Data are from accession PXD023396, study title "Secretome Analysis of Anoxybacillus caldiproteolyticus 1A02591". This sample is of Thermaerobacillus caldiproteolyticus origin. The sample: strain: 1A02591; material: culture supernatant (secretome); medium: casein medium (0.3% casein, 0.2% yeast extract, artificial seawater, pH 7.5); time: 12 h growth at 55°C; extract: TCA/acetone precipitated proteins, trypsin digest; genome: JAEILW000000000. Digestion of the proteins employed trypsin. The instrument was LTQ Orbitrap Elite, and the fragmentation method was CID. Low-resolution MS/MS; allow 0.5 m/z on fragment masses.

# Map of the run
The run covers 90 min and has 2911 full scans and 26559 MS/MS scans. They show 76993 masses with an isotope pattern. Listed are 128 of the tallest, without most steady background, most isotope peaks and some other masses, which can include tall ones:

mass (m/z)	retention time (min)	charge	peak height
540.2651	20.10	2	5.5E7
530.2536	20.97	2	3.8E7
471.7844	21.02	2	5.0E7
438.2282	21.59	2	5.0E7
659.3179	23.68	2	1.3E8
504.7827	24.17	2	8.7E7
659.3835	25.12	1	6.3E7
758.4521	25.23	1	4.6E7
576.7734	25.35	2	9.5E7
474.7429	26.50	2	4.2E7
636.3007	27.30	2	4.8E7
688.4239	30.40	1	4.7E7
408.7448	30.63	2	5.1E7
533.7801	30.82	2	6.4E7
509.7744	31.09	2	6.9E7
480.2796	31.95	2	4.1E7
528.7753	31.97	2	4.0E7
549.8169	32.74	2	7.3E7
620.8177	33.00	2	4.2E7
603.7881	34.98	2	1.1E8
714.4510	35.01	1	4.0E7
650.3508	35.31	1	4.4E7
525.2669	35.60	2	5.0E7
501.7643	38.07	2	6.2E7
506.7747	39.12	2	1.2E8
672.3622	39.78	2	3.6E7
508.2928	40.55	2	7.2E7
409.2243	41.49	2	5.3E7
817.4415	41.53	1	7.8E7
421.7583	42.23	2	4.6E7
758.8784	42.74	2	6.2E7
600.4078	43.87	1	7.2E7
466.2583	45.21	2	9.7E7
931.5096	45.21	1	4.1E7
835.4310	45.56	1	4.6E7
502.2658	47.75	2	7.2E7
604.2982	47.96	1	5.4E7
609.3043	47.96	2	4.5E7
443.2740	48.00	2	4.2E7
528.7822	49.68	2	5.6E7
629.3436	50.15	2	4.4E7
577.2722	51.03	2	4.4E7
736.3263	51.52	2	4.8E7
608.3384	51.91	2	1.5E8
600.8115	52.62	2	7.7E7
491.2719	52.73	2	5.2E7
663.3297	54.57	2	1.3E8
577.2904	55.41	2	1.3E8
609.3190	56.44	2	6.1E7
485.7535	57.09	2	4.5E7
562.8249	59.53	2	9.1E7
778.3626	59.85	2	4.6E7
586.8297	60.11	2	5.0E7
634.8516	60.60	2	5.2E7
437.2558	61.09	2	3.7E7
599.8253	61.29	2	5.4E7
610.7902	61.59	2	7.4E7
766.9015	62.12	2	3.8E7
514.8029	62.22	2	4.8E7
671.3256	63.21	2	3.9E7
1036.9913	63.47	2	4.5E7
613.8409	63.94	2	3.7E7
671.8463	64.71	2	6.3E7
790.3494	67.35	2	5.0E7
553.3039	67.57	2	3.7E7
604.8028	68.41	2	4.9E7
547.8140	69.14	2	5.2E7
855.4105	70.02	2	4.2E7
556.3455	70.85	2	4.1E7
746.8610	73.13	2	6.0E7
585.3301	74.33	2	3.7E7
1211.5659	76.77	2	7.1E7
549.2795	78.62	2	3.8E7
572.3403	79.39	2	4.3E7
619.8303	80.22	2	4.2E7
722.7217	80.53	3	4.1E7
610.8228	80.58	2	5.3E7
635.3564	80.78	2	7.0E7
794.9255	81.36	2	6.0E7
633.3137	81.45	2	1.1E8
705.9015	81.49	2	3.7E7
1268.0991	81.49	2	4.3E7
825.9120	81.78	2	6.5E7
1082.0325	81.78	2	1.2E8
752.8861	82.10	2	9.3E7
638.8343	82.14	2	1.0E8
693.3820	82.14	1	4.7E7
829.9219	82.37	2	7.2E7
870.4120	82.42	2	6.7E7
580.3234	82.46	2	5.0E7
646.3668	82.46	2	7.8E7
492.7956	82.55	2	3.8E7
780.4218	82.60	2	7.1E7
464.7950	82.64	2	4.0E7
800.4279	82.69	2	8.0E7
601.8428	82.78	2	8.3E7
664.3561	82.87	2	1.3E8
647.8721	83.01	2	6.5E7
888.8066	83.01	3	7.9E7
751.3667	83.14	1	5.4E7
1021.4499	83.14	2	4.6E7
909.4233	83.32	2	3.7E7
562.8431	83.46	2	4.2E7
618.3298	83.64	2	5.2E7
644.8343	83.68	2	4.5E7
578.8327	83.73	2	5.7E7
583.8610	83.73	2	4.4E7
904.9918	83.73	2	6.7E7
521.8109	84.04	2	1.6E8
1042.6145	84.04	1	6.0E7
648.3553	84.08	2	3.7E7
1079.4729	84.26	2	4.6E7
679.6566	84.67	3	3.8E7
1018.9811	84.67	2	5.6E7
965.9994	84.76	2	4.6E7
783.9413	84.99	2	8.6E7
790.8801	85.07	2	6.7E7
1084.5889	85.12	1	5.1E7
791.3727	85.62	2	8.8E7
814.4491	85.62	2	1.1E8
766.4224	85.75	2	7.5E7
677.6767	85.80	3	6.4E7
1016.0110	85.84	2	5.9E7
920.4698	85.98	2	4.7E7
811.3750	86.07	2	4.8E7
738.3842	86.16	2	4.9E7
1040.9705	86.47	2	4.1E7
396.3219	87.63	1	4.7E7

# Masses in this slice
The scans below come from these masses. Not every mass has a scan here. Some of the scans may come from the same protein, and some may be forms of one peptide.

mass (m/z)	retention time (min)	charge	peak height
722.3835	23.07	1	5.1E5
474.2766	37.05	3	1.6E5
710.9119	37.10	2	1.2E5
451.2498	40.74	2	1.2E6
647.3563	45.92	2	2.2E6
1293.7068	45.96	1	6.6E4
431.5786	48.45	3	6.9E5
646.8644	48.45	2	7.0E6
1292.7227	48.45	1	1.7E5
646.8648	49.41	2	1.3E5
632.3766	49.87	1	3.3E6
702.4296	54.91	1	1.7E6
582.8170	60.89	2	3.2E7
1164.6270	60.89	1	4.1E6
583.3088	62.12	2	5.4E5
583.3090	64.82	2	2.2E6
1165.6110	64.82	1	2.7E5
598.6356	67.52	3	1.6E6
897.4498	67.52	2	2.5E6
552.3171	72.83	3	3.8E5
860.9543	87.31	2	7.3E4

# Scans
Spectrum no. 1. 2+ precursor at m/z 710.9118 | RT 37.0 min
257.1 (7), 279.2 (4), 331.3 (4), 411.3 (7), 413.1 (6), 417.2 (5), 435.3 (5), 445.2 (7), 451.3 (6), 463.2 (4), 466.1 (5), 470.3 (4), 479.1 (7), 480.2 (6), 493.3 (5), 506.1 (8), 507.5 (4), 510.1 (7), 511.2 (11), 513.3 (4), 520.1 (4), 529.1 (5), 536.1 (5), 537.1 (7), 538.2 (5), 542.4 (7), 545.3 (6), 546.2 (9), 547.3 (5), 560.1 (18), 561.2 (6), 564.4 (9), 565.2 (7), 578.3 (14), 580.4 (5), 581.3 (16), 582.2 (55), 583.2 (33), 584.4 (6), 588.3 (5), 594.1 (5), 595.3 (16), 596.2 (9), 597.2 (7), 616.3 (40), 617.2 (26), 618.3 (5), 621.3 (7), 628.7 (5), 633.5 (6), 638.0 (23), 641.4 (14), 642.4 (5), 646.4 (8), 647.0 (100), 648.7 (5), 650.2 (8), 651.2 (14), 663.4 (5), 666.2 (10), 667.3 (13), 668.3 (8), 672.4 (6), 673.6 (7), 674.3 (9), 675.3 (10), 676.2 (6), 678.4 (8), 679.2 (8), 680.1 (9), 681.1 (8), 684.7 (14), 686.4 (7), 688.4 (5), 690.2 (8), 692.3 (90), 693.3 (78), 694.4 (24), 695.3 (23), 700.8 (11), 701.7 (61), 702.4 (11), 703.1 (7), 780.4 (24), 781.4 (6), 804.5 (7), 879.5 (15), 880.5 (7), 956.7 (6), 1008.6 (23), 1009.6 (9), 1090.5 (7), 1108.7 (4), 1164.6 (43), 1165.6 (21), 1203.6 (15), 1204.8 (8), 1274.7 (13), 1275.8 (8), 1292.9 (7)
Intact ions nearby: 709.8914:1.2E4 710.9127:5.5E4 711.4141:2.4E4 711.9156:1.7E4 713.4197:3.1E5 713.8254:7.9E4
Likeliest peptide: KKGVEVYTNALAK
Est. probability: 0.99
Peak identities: 331.3 y3, 780.4 y7, 879.5 y8, 1008.6 y9, 1164.6 y11, 647.0 y12 2+, 542.4 b5, 641.4 b6, 804.5 b7, 1203.6 b11, 1274.7 b12, 638.0 b12 2+ or y12-H2O 2+, 701.7 precursor-H2O 2+, 642.4 b6 iso1, 781.4 y7 iso1, 880.5 y8 iso1, 1009.6 y9 iso1, 1165.6 y11 iso1, 1204.8 b11 iso1, 1275.8 b12 iso1

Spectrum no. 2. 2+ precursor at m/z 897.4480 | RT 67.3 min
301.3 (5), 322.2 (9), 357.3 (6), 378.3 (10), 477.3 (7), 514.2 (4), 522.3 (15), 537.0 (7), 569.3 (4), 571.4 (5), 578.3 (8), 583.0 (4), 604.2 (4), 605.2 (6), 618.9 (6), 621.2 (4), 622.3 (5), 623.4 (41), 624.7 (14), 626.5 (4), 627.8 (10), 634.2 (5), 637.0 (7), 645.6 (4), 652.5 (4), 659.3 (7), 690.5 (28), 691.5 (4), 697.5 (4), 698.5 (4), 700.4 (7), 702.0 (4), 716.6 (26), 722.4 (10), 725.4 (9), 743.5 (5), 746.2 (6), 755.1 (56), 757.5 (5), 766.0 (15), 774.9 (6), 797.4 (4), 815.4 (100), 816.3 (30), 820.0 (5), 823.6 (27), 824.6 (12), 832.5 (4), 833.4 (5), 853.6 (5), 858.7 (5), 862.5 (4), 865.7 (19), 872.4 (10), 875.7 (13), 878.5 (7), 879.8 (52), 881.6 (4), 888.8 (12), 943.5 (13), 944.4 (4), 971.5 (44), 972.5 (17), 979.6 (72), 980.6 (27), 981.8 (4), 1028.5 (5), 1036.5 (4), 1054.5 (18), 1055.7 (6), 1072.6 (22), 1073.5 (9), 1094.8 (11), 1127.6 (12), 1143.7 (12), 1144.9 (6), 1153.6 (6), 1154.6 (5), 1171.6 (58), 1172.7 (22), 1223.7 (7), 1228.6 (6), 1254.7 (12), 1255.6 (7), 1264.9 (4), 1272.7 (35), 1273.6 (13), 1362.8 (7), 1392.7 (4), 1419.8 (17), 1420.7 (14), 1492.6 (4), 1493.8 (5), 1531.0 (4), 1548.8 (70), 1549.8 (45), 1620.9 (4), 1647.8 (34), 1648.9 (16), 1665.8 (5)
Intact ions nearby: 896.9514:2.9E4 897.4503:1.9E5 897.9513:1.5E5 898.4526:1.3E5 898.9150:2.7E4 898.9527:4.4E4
Likeliest peptide: GVEEREDGVTVTFEVK
Est. probability: 0.99
Peak identities: 522.3 y4, 623.4 y5, 722.4 y6, 823.6 y7, 979.6 y9, 1094.8 y10, 1223.7 y11, 690.5 y12 2+, 755.1 y13 2+, 571.4 b5, 700.4 b6, 815.4 b7, 872.4 b8, 971.5 b9, 1072.6 b10, 1171.6 b11, 1272.7 b12, 1419.8 b13, 1548.8 b14, 1647.8 b15, 357.3 y3-H2O, 1362.8 y12-NH3, 797.4 b7-H2O, 1054.5 b10-H2O, 1153.6 b11-H2O, 1254.7 b12-H2O, 943.5 a9, 888.8 precursor-H2O 2+, 816.3 b7 iso1, 824.6 y7 iso1, 972.5 b9 iso1, 980.6 y9 iso1, 1073.5 b10 iso1, 1172.7 b11 iso1, 1273.6 b12 iso1, 1420.7 b13 iso1, 1549.8 b14 iso1, 1648.9 b15 iso1

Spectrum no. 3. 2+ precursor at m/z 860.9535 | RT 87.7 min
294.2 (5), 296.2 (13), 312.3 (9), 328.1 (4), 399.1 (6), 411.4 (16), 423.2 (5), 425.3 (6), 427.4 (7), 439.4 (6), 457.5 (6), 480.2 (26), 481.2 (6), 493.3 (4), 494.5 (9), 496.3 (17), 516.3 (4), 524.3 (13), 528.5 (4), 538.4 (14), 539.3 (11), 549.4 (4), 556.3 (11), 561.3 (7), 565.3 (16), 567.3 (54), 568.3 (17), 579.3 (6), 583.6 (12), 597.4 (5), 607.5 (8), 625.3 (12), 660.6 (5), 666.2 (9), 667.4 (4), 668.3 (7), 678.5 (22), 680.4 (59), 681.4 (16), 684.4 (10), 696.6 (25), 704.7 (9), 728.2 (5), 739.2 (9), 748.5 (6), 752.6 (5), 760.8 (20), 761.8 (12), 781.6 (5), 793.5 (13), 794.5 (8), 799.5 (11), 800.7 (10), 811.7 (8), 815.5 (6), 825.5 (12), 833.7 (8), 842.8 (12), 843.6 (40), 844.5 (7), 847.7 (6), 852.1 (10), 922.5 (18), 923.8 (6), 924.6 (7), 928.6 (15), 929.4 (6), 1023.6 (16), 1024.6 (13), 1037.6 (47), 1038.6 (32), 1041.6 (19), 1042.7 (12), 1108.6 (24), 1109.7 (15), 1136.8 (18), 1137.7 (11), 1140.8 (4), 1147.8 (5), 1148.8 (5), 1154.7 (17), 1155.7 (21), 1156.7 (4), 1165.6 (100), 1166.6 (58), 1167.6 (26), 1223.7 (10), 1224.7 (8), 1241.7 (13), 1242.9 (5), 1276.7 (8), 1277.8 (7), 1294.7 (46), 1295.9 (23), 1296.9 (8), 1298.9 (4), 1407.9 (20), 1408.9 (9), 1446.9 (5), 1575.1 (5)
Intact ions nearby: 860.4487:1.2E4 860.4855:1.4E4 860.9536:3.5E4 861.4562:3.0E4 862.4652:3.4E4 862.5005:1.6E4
Likeliest peptide: VTILEGADEILSGFEK
Est. probability: 0.99
Peak identities: 423.2 y3, 480.2 y4, 567.3 y5, 680.4 y6, 793.5 y7, 922.5 y8, 1037.6 y9, 1108.6 y10, 1165.6 y11, 583.6 y11 2+, 1294.7 y12, 1407.9 y13, 704.7 y13 2+, 811.7 y15 2+, 427.4 b4, 556.3 b5, 684.4 b7, 799.5 b8, 928.6 b9, 1041.6 b10, 1154.7 b11, 1241.7 b12, 549.4 y5-H2O, 1147.8 y11-H2O, 1276.7 y12-H2O, 538.4 b5-H2O, 1023.6 b10-H2O, 1136.8 b11-H2O, 1223.7 b12-H2O, 528.5 a5, 852.1 precursor-H2O 2+, 481.2 y4 iso1, 568.3 y5 iso1, 681.4 y6 iso1, 794.5 y7 iso1, 929.4 b9 iso1, 1038.6 y9 iso1, 1042.7 b10 iso1, 1109.7 y10 iso1, 1137.7 b11-H2O iso1, 1166.6 y11 iso1, 1224.7 b12-H2O iso1, 1242.9 b12 iso1, 1295.9 y12 iso1, 1408.9 y13 iso1

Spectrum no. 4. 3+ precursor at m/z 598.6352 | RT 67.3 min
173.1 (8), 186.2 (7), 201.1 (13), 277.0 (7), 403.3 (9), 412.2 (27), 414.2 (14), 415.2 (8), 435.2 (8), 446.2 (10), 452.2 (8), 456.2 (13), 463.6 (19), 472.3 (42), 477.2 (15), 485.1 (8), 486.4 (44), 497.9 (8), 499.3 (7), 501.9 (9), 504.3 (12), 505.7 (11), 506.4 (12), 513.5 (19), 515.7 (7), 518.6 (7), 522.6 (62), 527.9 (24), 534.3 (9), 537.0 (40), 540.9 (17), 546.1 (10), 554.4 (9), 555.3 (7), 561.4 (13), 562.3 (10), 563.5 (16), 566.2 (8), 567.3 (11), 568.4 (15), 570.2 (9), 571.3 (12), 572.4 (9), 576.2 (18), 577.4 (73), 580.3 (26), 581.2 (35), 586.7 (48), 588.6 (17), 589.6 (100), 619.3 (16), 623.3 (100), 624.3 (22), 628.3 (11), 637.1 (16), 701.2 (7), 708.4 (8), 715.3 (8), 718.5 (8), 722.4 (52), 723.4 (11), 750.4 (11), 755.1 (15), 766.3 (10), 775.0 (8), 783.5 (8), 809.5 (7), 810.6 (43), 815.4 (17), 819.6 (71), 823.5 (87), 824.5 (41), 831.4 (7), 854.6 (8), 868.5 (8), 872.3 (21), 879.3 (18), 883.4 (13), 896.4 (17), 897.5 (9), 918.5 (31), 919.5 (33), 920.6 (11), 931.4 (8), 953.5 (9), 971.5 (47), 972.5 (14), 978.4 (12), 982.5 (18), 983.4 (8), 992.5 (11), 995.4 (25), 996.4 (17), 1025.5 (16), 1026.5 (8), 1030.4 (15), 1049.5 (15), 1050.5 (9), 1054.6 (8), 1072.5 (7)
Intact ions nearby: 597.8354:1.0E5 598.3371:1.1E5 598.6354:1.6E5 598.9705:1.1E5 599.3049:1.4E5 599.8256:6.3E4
The same neutral mass as scan 2, in a different charge state and at about the same time. Shared peaks include that scan's b7, b8, b9, b10, y5, y6, y7 and y13 2+.
Likeliest peptide: GVEEREDGVTVTFEVK
Est. probability: 0.99
Peak identities: 623.3 y5, 722.4 y6, 823.5 y7, 755.1 y13 2+, 819.6 y14 2+, 571.3 b5, 815.4 b7, 872.3 b8, 971.5 b9, 486.4 b9 2+, 1072.5 b10, 537.0 b10 2+, 586.7 b11 2+, 775.0 b14 2+, 504.3 y4-H2O, 953.5 b9-H2O, 527.9 b10-H2O 2+, 577.4 b11-H2O 2+, 624.3 y5 iso1, 723.4 y6 iso1, 972.5 b9 iso1

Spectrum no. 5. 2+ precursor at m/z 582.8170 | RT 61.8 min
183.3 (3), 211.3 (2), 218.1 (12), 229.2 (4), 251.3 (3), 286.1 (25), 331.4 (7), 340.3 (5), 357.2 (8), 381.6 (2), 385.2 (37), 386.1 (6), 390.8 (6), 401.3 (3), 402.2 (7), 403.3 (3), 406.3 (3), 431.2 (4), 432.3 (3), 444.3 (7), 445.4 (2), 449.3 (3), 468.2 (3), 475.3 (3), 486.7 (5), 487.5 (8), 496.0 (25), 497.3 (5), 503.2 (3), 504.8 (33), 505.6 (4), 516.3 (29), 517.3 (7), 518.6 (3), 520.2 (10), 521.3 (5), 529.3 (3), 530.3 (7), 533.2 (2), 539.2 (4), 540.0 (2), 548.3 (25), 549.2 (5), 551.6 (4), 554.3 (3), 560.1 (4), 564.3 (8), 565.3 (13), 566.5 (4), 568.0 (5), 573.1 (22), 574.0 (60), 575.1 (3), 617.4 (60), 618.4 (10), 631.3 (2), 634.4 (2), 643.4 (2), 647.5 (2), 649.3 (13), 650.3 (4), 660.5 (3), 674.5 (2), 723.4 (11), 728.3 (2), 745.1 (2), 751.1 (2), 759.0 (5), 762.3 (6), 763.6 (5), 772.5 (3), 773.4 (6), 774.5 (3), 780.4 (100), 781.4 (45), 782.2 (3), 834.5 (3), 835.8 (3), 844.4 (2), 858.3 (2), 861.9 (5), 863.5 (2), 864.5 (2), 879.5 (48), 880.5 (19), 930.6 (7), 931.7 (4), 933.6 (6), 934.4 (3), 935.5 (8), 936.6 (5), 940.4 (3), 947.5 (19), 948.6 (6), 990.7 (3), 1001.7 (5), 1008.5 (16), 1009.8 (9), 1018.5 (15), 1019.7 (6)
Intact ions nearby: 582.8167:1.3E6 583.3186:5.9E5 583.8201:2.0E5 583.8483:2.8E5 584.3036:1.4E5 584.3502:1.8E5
Relative to scan 1, this peptide measures about 256.19 Da lighter. The peaks in common include scan 1's y3, y7, y8 and y9. Shifted by that mass: that scan's b5 to 286.1 (b3 here), b6 to 385.2 (b4 here), b7 to 548.3 (b5 here), b11 to 947.5 (b9 here), b12 to 1018.5 (b10 here).
Likeliest peptide: GVEVYTNALAK
Est. probability: 0.99
Peak identities: 218.1 y2, 331.4 y3, 402.2 y4, 516.3 y5, 617.4 y6, 780.4 y7, 879.5 y8, 1008.5 y9, 504.8 y9 2+, 286.1 b3, 385.2 b4, 548.3 b5, 649.3 b6, 947.5 b9, 1018.5 b10, 496.0 y9-H2O 2+, 530.3 b5-H2O, 631.3 b6-H2O, 357.2 a4, 574.0 precursor-H2O 2+, 386.1 b4 iso1, 517.3 y5 iso1, 549.2 b5 iso1, 618.4 y6 iso1, 650.3 b6 iso1, 781.4 y7 iso1, 880.5 y8 iso1, 948.6 b9 iso1, 1019.7 b10 iso1

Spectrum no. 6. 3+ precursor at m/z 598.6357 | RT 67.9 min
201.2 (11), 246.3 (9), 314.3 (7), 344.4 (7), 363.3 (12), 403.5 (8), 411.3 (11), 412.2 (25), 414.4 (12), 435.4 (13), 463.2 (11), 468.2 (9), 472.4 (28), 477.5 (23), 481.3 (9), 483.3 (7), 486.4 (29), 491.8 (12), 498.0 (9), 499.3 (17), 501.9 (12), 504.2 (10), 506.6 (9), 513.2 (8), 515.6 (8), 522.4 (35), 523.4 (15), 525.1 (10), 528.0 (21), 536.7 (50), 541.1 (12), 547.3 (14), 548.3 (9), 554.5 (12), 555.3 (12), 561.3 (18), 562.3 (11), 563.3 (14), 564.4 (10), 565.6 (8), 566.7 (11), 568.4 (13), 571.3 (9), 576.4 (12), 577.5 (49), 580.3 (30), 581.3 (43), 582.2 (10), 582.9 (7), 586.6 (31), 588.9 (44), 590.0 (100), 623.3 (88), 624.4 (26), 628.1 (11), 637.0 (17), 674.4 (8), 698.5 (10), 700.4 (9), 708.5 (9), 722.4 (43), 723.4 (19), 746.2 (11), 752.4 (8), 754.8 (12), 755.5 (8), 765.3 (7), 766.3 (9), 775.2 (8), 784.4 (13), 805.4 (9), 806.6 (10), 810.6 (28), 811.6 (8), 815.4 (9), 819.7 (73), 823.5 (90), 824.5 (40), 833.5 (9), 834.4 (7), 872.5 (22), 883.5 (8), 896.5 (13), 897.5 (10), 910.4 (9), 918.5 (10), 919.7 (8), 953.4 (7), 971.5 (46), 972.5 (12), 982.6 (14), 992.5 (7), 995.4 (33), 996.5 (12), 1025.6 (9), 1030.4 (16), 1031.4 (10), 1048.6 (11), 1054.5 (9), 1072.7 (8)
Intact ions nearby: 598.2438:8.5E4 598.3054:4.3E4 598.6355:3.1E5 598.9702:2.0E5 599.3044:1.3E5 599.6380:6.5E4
Same precursor as scan 4. The peaks in common include scan 4's b9 2+, b10 2+, b11 2+, b14 2+, y5, y6, y7 and y14 2+.
Likeliest peptide: GVEEREDGVTVTFEVK
Est. probability: 0.99
Peak identities: 246.3 y2, 522.4 y4, 623.3 y5, 722.4 y6, 823.5 y7, 819.7 y14 2+, 571.3 b5, 700.4 b6, 815.4 b7, 872.5 b8, 971.5 b9, 486.4 b9 2+, 536.7 b10 2+, 586.6 b11 2+, 637.0 b12 2+, 775.2 b14 2+, 953.4 b9-H2O, 577.5 b11-H2O 2+, 523.4 y4 iso1, 624.4 y5 iso1, 723.4 y6 iso1, 972.5 b9 iso1

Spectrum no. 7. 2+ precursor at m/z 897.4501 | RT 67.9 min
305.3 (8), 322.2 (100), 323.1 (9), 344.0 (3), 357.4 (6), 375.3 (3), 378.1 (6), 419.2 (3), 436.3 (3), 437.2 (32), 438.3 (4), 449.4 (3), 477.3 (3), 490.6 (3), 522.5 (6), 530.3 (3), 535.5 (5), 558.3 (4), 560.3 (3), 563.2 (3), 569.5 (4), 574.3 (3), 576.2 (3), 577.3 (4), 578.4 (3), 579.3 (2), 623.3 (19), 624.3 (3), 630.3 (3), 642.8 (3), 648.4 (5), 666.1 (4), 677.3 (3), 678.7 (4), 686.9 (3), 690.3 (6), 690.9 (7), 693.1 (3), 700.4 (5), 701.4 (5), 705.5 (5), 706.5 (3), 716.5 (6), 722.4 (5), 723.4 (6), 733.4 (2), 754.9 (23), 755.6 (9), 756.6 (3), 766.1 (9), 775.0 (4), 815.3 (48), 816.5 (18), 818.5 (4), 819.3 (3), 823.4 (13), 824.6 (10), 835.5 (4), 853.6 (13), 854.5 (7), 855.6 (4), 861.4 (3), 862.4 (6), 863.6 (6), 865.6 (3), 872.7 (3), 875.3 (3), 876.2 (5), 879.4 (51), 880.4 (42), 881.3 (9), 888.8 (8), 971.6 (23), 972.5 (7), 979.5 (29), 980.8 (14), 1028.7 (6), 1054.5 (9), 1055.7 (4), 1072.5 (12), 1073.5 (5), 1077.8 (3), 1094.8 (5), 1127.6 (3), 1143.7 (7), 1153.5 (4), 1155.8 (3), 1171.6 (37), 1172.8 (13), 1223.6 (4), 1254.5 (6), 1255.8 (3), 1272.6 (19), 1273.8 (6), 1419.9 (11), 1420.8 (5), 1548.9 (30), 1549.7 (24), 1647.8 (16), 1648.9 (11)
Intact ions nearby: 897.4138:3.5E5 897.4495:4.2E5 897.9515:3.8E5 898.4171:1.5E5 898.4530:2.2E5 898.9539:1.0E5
Same neutral mass as scan 6, at another charge and at about the same time. The peaks in common include that scan's b6, b7, b9, y5, y6 and y7.
Likeliest peptide: GVEEREDGVTVTFEVK
Est. probability: 0.99
Peak identities: 375.3 y3, 623.3 y5, 722.4 y6, 823.4 y7, 979.5 y9, 1223.6 y11, 754.9 y13 2+, 700.4 b6, 815.3 b7, 971.6 b9, 1072.5 b10, 1171.6 b11, 1272.6 b12, 1419.9 b13, 1647.8 b15, 1054.5 b10-H2O, 1153.5 b11-H2O, 1254.5 b12-H2O, 624.3 y5 iso1, 816.5 b7 iso1, 972.5 b9 iso1, 1073.5 b10 iso1, 1172.8 b11 iso1, 1273.8 b12 iso1, 1420.8 b13 iso1, 1648.9 b15 iso1

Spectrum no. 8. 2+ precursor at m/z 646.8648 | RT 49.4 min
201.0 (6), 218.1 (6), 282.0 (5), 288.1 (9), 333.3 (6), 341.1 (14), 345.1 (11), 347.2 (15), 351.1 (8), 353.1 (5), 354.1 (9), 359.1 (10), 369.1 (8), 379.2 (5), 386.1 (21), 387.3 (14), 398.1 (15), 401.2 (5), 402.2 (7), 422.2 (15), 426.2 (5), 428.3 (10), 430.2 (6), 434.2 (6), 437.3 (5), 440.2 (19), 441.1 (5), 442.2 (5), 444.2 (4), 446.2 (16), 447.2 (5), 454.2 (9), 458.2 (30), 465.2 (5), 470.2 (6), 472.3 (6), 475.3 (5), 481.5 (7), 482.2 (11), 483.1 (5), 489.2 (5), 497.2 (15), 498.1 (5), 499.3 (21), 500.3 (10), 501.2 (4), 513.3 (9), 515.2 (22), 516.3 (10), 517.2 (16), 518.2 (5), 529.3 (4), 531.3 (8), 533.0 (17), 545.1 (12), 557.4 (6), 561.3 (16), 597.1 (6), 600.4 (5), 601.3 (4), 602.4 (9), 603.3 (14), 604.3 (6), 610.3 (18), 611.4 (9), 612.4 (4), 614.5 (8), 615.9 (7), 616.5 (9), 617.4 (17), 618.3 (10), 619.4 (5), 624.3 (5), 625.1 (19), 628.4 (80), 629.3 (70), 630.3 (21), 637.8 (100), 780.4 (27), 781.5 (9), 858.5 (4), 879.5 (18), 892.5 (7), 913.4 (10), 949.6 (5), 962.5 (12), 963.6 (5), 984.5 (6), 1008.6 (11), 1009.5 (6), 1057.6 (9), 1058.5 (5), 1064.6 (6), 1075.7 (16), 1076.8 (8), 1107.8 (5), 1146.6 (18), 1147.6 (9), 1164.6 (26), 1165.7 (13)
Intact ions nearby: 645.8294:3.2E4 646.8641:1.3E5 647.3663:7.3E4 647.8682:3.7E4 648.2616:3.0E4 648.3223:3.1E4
Compared with scan 1, the neutral mass is about 128.09 Da lighter. Recurring here: scan 1's y7, y8, y9 and y11. Moved by the same mass: scan 1's b6 to 513.3 (b5 here), b11 to 1075.7 (b10 here), b12 to 1146.6 (b11 here).
Likeliest peptide: KGVEVYTNALAK
Est. probability: 0.99
Peak identities: 218.1 y2, 402.2 y4, 617.4 y6, 780.4 y7, 879.5 y8, 1008.6 y9, 1107.8 y10, 1164.6 y11, 513.3 b5, 962.5 b9, 1075.7 b10, 1146.6 b11, 499.3 y5-NH3, 600.4 y6-NH3, 1057.6 b10-H2O, 637.8 precursor-H2O 2+, 781.5 y7 iso1, 963.6 b9 iso1, 1009.5 y9 iso1, 1076.8 b10 iso1, 1165.7 y11 iso1

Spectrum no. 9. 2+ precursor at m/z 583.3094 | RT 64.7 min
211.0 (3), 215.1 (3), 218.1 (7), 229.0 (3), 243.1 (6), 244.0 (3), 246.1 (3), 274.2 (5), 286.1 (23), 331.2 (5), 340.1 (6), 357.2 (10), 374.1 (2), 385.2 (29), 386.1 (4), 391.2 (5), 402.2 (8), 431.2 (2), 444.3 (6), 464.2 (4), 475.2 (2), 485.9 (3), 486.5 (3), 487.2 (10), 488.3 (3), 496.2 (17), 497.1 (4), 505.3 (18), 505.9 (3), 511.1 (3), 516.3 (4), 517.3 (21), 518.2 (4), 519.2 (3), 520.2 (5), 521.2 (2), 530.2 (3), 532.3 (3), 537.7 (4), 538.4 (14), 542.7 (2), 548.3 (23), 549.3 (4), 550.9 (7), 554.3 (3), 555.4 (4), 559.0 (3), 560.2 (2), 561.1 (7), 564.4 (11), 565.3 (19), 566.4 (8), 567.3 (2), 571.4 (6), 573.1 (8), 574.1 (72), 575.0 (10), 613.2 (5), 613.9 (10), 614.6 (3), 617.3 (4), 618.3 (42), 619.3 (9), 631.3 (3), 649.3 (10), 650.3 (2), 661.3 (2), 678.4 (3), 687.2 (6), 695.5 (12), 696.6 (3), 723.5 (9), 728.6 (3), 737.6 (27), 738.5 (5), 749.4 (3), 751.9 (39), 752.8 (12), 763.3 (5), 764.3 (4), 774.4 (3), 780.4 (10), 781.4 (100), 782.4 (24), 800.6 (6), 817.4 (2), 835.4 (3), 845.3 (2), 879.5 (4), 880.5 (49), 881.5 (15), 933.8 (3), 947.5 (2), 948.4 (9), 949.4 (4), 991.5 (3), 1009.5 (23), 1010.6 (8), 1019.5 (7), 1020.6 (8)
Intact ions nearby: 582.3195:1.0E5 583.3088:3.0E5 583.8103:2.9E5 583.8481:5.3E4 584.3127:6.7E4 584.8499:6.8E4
Relative to scan 5, the neutral mass is about 0.98 Da heavier. Recurring here: scan 5's b3, b4, b5, b6, y2, y3, y4 and y9 2+.
Likeliest peptide: GVEVYTN(+0.98)ALAK
Est. probability: 0.99
Peak identities: 218.1 y2, 331.2 y3, 402.2 y4, 517.3 y5, 618.3 y6, 781.4 y7, 880.5 y8, 1009.5 y9, 505.3 y9 2+, 286.1 b3, 385.2 b4, 548.3 b5, 649.3 b6, 835.4 b8, 948.4 b9, 1019.5 b10, 631.3 b6-H2O, 817.4 b8-H2O, 357.2 a4, 574.1 precursor-H2O 2+, 386.1 b4 iso1, 518.2 y5 iso1, 549.3 b5 iso1, 619.3 y6 iso1, 650.3 b6 iso1, 782.4 y7 iso1, 881.5 y8 iso1, 949.4 b9 iso1, 1010.6 y9 iso1

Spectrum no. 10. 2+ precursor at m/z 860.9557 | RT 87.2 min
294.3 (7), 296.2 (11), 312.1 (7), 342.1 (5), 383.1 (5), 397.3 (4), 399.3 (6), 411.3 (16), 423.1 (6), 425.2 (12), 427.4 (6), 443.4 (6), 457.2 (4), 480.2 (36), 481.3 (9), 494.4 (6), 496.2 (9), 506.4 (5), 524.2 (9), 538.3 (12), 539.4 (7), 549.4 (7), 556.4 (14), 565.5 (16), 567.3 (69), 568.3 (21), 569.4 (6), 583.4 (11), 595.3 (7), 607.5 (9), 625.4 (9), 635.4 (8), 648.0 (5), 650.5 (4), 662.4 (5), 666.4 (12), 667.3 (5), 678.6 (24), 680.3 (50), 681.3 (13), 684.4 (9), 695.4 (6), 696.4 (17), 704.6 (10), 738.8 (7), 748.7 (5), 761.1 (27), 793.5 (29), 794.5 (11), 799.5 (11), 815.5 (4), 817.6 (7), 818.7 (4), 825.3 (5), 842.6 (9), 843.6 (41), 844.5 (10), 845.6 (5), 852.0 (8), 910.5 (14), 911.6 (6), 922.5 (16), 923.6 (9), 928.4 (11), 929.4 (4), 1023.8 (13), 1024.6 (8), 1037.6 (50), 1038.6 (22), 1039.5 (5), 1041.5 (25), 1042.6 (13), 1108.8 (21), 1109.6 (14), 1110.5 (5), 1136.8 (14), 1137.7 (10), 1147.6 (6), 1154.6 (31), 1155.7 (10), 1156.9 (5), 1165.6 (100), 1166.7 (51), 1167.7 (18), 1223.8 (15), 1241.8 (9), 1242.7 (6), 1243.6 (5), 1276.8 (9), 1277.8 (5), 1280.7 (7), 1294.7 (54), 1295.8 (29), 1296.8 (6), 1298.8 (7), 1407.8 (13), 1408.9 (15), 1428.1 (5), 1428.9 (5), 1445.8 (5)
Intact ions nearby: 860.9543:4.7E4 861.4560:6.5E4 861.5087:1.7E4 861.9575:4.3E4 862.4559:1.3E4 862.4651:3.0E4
Same precursor as scan 3 and at about the same time. The peaks in common include scan 3's y7, y8, y9, y11, y11 2+, y12, y13 and y13 2+.
Likeliest peptide: VTILEGADEILSGFEK
Est. probability: 0.99
Peak identities: 423.1 y3, 480.2 y4, 567.3 y5, 680.3 y6, 793.5 y7, 922.5 y8, 1037.6 y9, 1165.6 y11, 583.4 y11 2+, 1294.7 y12, 1407.8 y13, 704.6 y13 2+, 761.1 y14 2+, 427.4 b4, 556.4 b5, 684.4 b7, 799.5 b8, 928.4 b9, 1041.5 b10, 1154.6 b11, 1241.8 b12, 1298.8 b13, 1445.8 b14, 549.4 y5-H2O, 662.4 y6-H2O, 1147.6 y11-H2O, 296.2 b3-H2O, 538.3 b5-H2O, 595.3 b6-H2O, 666.4 b7-H2O, 910.5 b9-H2O, 1280.7 b13-H2O, 399.3 a4, 852.0 precursor-H2O 2+, 481.3 y4 iso1, 568.3 y5 iso1, 681.3 y6 iso1, 794.5 y7 iso1, 911.6 b9-H2O iso1, 923.6 y8 iso1, 929.4 b9 iso1, 1038.6 y9 iso1, 1042.6 b10 iso1, 1155.7 b11 iso1, 1166.7 y11 iso1, 1242.7 b12 iso1, 1295.8 y12 iso1

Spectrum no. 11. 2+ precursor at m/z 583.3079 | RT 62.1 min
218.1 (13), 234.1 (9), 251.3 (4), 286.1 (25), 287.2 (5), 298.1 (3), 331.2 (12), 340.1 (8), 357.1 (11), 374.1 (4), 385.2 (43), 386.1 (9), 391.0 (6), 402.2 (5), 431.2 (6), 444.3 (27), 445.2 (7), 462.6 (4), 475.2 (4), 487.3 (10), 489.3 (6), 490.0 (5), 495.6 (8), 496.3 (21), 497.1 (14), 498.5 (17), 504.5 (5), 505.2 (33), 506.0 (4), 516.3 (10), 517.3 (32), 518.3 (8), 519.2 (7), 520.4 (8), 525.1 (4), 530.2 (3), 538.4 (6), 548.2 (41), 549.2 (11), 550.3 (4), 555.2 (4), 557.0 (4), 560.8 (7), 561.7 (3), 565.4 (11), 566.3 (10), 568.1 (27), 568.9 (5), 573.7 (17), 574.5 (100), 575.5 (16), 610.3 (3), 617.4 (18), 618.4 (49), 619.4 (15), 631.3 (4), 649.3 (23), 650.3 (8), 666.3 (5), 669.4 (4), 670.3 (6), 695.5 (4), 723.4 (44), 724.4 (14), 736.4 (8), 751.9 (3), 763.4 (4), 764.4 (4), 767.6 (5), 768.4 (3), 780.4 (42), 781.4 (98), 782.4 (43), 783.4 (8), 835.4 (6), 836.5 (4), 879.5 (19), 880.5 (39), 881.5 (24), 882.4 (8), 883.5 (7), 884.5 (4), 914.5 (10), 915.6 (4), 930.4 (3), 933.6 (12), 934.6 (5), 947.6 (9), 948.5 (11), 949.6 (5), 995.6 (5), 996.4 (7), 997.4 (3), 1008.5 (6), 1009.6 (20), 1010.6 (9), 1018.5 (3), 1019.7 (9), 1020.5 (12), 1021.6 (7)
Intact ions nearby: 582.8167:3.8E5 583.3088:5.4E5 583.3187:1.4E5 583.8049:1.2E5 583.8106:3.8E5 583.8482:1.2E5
The same precursor as scan 9, but 3 min earlier. The peaks in common include that scan's y3, y4, y5, y6, y7, y8, y9 and y9 2+.
Likeliest peptide: GVEVYTN(+0.98)ALAK
Est. probability: 0.99
Peak identities: 218.1 y2, 331.2 y3, 402.2 y4, 517.3 y5, 618.4 y6, 781.4 y7, 880.5 y8, 1009.6 y9, 505.2 y9 2+, 286.1 b3, 385.2 b4, 548.2 b5, 649.3 b6, 835.4 b8, 948.5 b9, 763.4 y7-H2O, 631.3 b6-H2O, 930.4 b9-H2O, 357.1 a4, 736.4 a7, 574.5 precursor-H2O 2+, 386.1 b4 iso1, 518.3 y5 iso1, 549.2 b5 iso1, 619.4 y6 iso1, 650.3 b6 iso1, 782.4 y7 iso1, 836.5 b8 iso1, 881.5 y8 iso1, 949.6 b9 iso1, 1010.6 y9 iso1

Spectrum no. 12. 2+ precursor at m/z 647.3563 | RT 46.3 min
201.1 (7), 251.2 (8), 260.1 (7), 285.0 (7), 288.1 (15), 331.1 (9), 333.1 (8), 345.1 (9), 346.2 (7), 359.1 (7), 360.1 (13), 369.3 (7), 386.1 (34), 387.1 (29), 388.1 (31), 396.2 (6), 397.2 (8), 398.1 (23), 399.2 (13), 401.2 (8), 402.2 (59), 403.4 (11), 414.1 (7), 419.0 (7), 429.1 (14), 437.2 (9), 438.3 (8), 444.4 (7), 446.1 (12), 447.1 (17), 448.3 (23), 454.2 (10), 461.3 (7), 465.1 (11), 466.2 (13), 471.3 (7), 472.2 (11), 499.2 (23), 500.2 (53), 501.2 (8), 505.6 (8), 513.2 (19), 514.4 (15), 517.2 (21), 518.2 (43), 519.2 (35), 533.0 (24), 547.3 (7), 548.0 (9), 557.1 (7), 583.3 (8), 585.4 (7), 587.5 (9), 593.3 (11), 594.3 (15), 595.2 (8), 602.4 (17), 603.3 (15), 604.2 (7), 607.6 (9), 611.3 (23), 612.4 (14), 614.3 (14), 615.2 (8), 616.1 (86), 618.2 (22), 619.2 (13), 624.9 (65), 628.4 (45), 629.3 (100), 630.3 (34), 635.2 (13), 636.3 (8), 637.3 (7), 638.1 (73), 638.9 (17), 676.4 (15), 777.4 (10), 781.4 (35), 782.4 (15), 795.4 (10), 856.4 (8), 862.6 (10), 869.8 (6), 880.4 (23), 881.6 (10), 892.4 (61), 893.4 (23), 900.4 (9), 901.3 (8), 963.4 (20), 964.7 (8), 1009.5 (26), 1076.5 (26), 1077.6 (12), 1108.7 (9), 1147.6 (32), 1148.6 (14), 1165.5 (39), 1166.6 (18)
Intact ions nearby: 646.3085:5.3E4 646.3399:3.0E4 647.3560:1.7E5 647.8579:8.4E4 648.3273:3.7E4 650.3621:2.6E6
Relative to scan 9, the neutral mass is about 128.09 Da heavier. Shared peaks include scan 9's y3, y4, y5, y6, y7, y8 and y9. Shifted by that mass: scan 9's b3 to 414.1 (b4 here), b4 to 513.2 (b5 here), b5 to 676.4 (b6 here), b6 to 777.4 (b7 here), b8 to 963.4 (b9 here).
Likeliest peptide: KGVEVYTN(+0.98)ALAK
Est. probability: 0.99
Peak identities: 331.1 y3, 402.2 y4, 517.2 y5, 618.2 y6, 781.4 y7, 880.4 y8, 1009.5 y9, 1108.7 y10, 1165.5 y11, 583.3 y11 2+, 285.0 b3, 414.1 b4, 513.2 b5, 676.4 b6, 777.4 b7, 892.4 b8, 963.4 b9, 1076.5 b10, 1147.6 b11, 201.1 y2-NH3, 500.2 y5-NH3, 396.2 b4-H2O, 397.2 b4-NH3, 638.1 precursor-H2O 2+, 501.2 y5-NH3 iso1, 782.4 y7 iso1, 893.4 b8 iso1, 1077.6 b10 iso1, 1148.6 b11 iso1, 1166.6 y11 iso1

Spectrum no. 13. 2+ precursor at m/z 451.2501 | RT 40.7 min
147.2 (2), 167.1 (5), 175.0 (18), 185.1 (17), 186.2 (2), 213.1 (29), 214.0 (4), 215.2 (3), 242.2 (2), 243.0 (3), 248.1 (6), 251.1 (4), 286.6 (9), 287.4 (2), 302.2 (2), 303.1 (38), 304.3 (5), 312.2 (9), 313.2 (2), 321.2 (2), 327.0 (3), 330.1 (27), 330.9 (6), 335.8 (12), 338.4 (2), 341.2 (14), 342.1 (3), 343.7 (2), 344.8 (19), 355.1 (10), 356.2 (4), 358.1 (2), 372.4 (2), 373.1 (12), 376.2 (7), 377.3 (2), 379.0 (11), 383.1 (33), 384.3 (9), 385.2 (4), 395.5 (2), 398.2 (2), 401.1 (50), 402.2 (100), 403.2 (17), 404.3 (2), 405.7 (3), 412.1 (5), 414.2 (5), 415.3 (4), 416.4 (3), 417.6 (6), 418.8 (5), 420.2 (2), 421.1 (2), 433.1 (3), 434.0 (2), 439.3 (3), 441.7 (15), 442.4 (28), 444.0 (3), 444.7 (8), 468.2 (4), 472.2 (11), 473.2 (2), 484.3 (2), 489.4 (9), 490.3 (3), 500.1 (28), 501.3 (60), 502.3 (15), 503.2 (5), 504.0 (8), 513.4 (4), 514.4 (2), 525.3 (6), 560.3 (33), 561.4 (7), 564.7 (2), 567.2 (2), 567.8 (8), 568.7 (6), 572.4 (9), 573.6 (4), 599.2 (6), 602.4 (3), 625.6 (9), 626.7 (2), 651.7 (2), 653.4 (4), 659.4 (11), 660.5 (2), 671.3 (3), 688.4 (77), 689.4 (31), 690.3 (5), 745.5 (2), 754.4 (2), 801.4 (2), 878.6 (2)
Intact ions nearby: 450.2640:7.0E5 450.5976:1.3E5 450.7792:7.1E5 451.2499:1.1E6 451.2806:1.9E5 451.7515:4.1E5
Likeliest peptide: (-17.03)-QMSAVVKR
Est. probability: 0.99
Peak identities: 175.0 y1, 303.1 y2, 402.2 y3, 501.3 y4, 572.4 y5, 286.6 y5 2+, 659.4 y6, 243.0 b2, 330.1 b3, 401.1 b4, 500.1 b5, 599.2 b6, 312.2 b3-H2O, 383.1 b4-H2O, 373.1 a4, 472.2 a5, 442.4 precursor-H2O 2+, 403.2 y3 iso1, 502.3 y4 iso1, 573.6 y5 iso1, 660.5 y6 iso1

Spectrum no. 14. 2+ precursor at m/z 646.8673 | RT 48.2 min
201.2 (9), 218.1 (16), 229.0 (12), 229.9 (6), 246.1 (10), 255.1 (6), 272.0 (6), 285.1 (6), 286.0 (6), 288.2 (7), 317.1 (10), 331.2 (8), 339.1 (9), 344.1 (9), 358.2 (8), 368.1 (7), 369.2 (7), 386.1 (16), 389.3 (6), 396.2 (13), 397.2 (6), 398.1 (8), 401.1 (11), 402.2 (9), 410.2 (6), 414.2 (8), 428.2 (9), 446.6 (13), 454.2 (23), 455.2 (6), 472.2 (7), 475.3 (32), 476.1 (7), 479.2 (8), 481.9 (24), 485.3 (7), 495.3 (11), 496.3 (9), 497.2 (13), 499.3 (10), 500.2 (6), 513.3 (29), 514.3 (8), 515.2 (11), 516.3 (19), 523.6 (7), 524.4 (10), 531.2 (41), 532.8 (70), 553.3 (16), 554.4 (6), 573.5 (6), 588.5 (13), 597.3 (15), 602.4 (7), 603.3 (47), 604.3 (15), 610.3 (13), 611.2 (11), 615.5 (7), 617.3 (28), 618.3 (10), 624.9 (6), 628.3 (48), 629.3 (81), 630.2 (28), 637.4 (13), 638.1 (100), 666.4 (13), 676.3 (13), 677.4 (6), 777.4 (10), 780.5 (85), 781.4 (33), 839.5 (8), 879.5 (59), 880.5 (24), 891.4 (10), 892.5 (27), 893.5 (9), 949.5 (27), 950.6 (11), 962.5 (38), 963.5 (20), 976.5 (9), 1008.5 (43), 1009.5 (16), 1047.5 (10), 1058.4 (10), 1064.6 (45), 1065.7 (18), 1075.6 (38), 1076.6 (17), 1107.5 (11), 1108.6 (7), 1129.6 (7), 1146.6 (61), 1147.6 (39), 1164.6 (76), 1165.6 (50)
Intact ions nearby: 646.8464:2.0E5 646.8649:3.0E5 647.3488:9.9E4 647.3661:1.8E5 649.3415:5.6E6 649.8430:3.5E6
Same precursor as scan 8. The peaks in common include scan 8's y2, y4, y6, y7, y8, y9, y10 and y11.
Likeliest peptide: KGVEVYTNALAK
Est. probability: 0.99
Peak identities: 218.1 y2, 331.2 y3, 402.2 y4, 516.3 y5, 617.3 y6, 780.5 y7, 879.5 y8, 1008.5 y9, 1107.5 y10, 1164.6 y11, 285.1 b3, 414.2 b4, 513.3 b5, 676.3 b6, 777.4 b7, 389.3 b7 2+, 891.4 b8, 962.5 b9, 1075.6 b10, 1146.6 b11, 499.3 y5-NH3, 396.2 b4-H2O, 495.3 b5-H2O, 1129.6 b11-NH3, 485.3 a5, 1047.5 a10, 638.1 precursor-H2O 2+, 514.3 b5 iso1, 618.3 y6 iso1, 677.4 b6 iso1, 781.4 y7 iso1, 880.5 y8 iso1, 963.5 b9 iso1, 1009.5 y9 iso1, 1076.6 b10 iso1, 1108.6 y10 iso1, 1147.6 b11 iso1, 1165.6 y11 iso1

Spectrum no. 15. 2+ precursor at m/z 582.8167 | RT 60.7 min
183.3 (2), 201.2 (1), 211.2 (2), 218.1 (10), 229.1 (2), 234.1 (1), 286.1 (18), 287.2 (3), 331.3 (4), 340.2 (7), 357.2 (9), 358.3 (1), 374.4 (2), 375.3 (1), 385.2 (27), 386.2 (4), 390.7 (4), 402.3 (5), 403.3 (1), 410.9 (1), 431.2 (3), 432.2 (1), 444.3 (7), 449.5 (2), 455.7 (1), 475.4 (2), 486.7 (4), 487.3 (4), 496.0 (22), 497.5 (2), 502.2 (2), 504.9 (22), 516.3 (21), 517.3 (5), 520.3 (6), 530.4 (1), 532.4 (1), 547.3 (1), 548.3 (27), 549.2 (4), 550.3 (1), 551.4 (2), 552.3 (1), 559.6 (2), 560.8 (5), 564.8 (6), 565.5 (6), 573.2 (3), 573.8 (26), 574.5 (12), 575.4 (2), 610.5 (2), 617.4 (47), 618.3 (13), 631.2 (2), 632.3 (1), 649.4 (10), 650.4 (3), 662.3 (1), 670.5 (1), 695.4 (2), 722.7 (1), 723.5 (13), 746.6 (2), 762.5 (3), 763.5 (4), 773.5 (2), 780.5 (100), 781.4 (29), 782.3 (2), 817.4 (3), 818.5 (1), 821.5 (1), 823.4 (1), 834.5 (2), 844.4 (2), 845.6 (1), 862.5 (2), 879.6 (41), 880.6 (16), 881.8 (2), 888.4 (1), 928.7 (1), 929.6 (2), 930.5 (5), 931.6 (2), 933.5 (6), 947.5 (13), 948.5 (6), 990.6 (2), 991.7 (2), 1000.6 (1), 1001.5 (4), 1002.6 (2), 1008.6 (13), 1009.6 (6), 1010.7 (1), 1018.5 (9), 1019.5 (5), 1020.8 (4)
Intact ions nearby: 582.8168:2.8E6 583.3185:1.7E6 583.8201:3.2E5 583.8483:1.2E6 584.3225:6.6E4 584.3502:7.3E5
The same precursor as scan 5. Shared peaks include that scan's y3, y4, y5, y6, y7, y8, y9 and y9 2+.
Likeliest peptide: GVEVYTNALAK
Est. probability: 0.99
Peak identities: 218.1 y2, 331.3 y3, 402.3 y4, 516.3 y5, 617.4 y6, 780.5 y7, 390.7 y7 2+, 879.6 y8, 1008.6 y9, 504.9 y9 2+, 286.1 b3, 385.2 b4, 548.3 b5, 649.4 b6, 947.5 b9, 1018.5 b10, 762.5 y7-H2O, 496.0 y9-H2O 2+, 817.4 b8-NH3, 930.5 b9-NH3, 1001.5 b10-NH3, 357.2 a4, 520.3 a5, 573.8 precursor-H2O 2+, 386.2 b4 iso1, 403.3 y4 iso1, 517.3 y5 iso1, 549.2 b5 iso1, 618.3 y6 iso1, 650.4 b6 iso1, 781.4 y7 iso1, 818.5 b8-NH3 iso1, 880.6 y8 iso1, 931.6 b9-NH3 iso1, 948.5 b9 iso1, 1002.6 b10-NH3 iso1, 1009.6 y9 iso1, 1019.5 b10 iso1

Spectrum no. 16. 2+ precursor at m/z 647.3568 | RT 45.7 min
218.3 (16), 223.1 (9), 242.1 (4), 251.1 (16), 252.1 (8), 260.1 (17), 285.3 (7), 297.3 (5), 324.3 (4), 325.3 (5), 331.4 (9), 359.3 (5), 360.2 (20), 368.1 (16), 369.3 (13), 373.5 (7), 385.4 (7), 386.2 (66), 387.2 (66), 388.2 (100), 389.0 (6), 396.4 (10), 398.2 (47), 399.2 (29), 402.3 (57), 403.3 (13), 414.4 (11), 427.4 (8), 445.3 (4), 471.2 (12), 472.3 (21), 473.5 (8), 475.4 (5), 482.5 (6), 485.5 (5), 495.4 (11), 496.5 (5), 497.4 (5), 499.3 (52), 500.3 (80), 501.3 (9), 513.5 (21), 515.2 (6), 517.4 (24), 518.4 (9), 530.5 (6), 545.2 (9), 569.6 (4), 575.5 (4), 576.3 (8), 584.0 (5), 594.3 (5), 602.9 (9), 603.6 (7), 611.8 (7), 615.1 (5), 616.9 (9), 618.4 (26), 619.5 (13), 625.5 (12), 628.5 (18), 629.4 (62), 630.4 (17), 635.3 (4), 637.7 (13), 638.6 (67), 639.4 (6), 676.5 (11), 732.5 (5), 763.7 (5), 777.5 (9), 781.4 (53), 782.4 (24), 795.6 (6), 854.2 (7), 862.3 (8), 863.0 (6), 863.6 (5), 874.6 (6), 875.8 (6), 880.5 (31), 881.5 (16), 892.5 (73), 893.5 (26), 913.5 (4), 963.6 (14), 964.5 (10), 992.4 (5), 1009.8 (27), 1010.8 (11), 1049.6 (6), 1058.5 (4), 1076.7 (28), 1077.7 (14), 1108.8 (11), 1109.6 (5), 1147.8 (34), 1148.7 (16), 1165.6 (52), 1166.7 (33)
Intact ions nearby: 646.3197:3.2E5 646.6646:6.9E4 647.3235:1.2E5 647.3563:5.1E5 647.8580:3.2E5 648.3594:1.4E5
The same precursor as scan 12. The peaks in common include scan 12's y3, y4, y5, y6, y7, y8, y10 and y11.
Likeliest peptide: KGVEVYTN(+0.98)ALAK
Est. probability: 0.99
Peak identities: 218.3 y2, 331.4 y3, 402.3 y4, 517.4 y5, 618.4 y6, 781.4 y7, 880.5 y8, 1108.8 y10, 1165.6 y11, 285.3 b3, 414.4 b4, 513.5 b5, 676.5 b6, 777.5 b7, 892.5 b8, 963.6 b9, 1076.7 b10, 385.4 y4-NH3, 499.3 y5-H2O, 495.4 b5-H2O, 874.6 b8-H2O, 1058.5 b10-H2O, 638.6 precursor-H2O 2+, 403.3 y4 iso1, 518.4 y5 iso1, 619.5 y6 iso1, 782.4 y7 iso1, 881.5 y8 iso1, 893.5 b8 iso1, 964.5 b9 iso1, 1077.7 b10 iso1, 1109.6 y10 iso1, 1166.7 y11 iso1

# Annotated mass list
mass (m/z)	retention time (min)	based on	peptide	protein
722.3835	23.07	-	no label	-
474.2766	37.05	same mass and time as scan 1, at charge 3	KKGVEVYTNALAK	Dihydrolipoyl dehydrogenase (A0A7W0BXL3)
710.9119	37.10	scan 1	KKGVEVYTNALAK	Dihydrolipoyl dehydrogenase (A0A7W0BXL3)
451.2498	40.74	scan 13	(-17.03)-QMSAVVKR	Dihydrolipoyl dehydrogenase (A0A7W0BXL3)
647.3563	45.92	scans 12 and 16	KGVEVYTN(+0.98)ALAK	Dihydrolipoyl dehydrogenase (A0A7W0BXL3)
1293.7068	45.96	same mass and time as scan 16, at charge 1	KGVEVYTN(+0.98)ALAK	Dihydrolipoyl dehydrogenase (A0A7W0BXL3)
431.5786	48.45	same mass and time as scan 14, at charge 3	KGVEVYTNALAK	Dihydrolipoyl dehydrogenase (A0A7W0BXL3)
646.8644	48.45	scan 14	KGVEVYTNALAK	Dihydrolipoyl dehydrogenase (A0A7W0BXL3)
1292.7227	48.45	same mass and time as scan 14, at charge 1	KGVEVYTNALAK	Dihydrolipoyl dehydrogenase (A0A7W0BXL3)
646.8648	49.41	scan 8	KGVEVYTNALAK	Dihydrolipoyl dehydrogenase (A0A7W0BXL3)
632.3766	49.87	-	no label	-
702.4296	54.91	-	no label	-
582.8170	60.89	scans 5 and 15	GVEVYTNALAK	Dihydrolipoyl dehydrogenase (A0A7W0BXL3)
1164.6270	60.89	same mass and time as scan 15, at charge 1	GVEVYTNALAK	Dihydrolipoyl dehydrogenase (A0A7W0BXL3)
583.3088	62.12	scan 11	GVEVYTN(+0.98)ALAK	Dihydrolipoyl dehydrogenase (A0A7W0BXL3)
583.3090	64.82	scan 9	GVEVYTN(+0.98)ALAK	Dihydrolipoyl dehydrogenase (A0A7W0BXL3)
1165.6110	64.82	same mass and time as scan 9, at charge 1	GVEVYTN(+0.98)ALAK	Dihydrolipoyl dehydrogenase (A0A7W0BXL3)
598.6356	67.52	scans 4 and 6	GVEEREDGVTVTFEVK	Dihydrolipoyl dehydrogenase (A0A7W0BXL3)
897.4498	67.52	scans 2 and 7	GVEEREDGVTVTFEVK	Dihydrolipoyl dehydrogenase (A0A7W0BXL3)
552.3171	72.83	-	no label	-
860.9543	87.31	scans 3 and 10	VTILEGADEILSGFEK	Dihydrolipoyl dehydrogenase (A0A7W0BXL3)

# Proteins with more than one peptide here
- Scans 1, 2, 3, 4, 5, 6, 7, 8, 9, 10, 11, 12, 13, 14, 15 and 16: 6 peptides of Dihydrolipoyl dehydrogenase (HNR31_000918, A0A7W0BXL3, Thermaerobacillus caldiproteolyticus). These scans cover residues 202-225 and 229-257 of its 469 residues.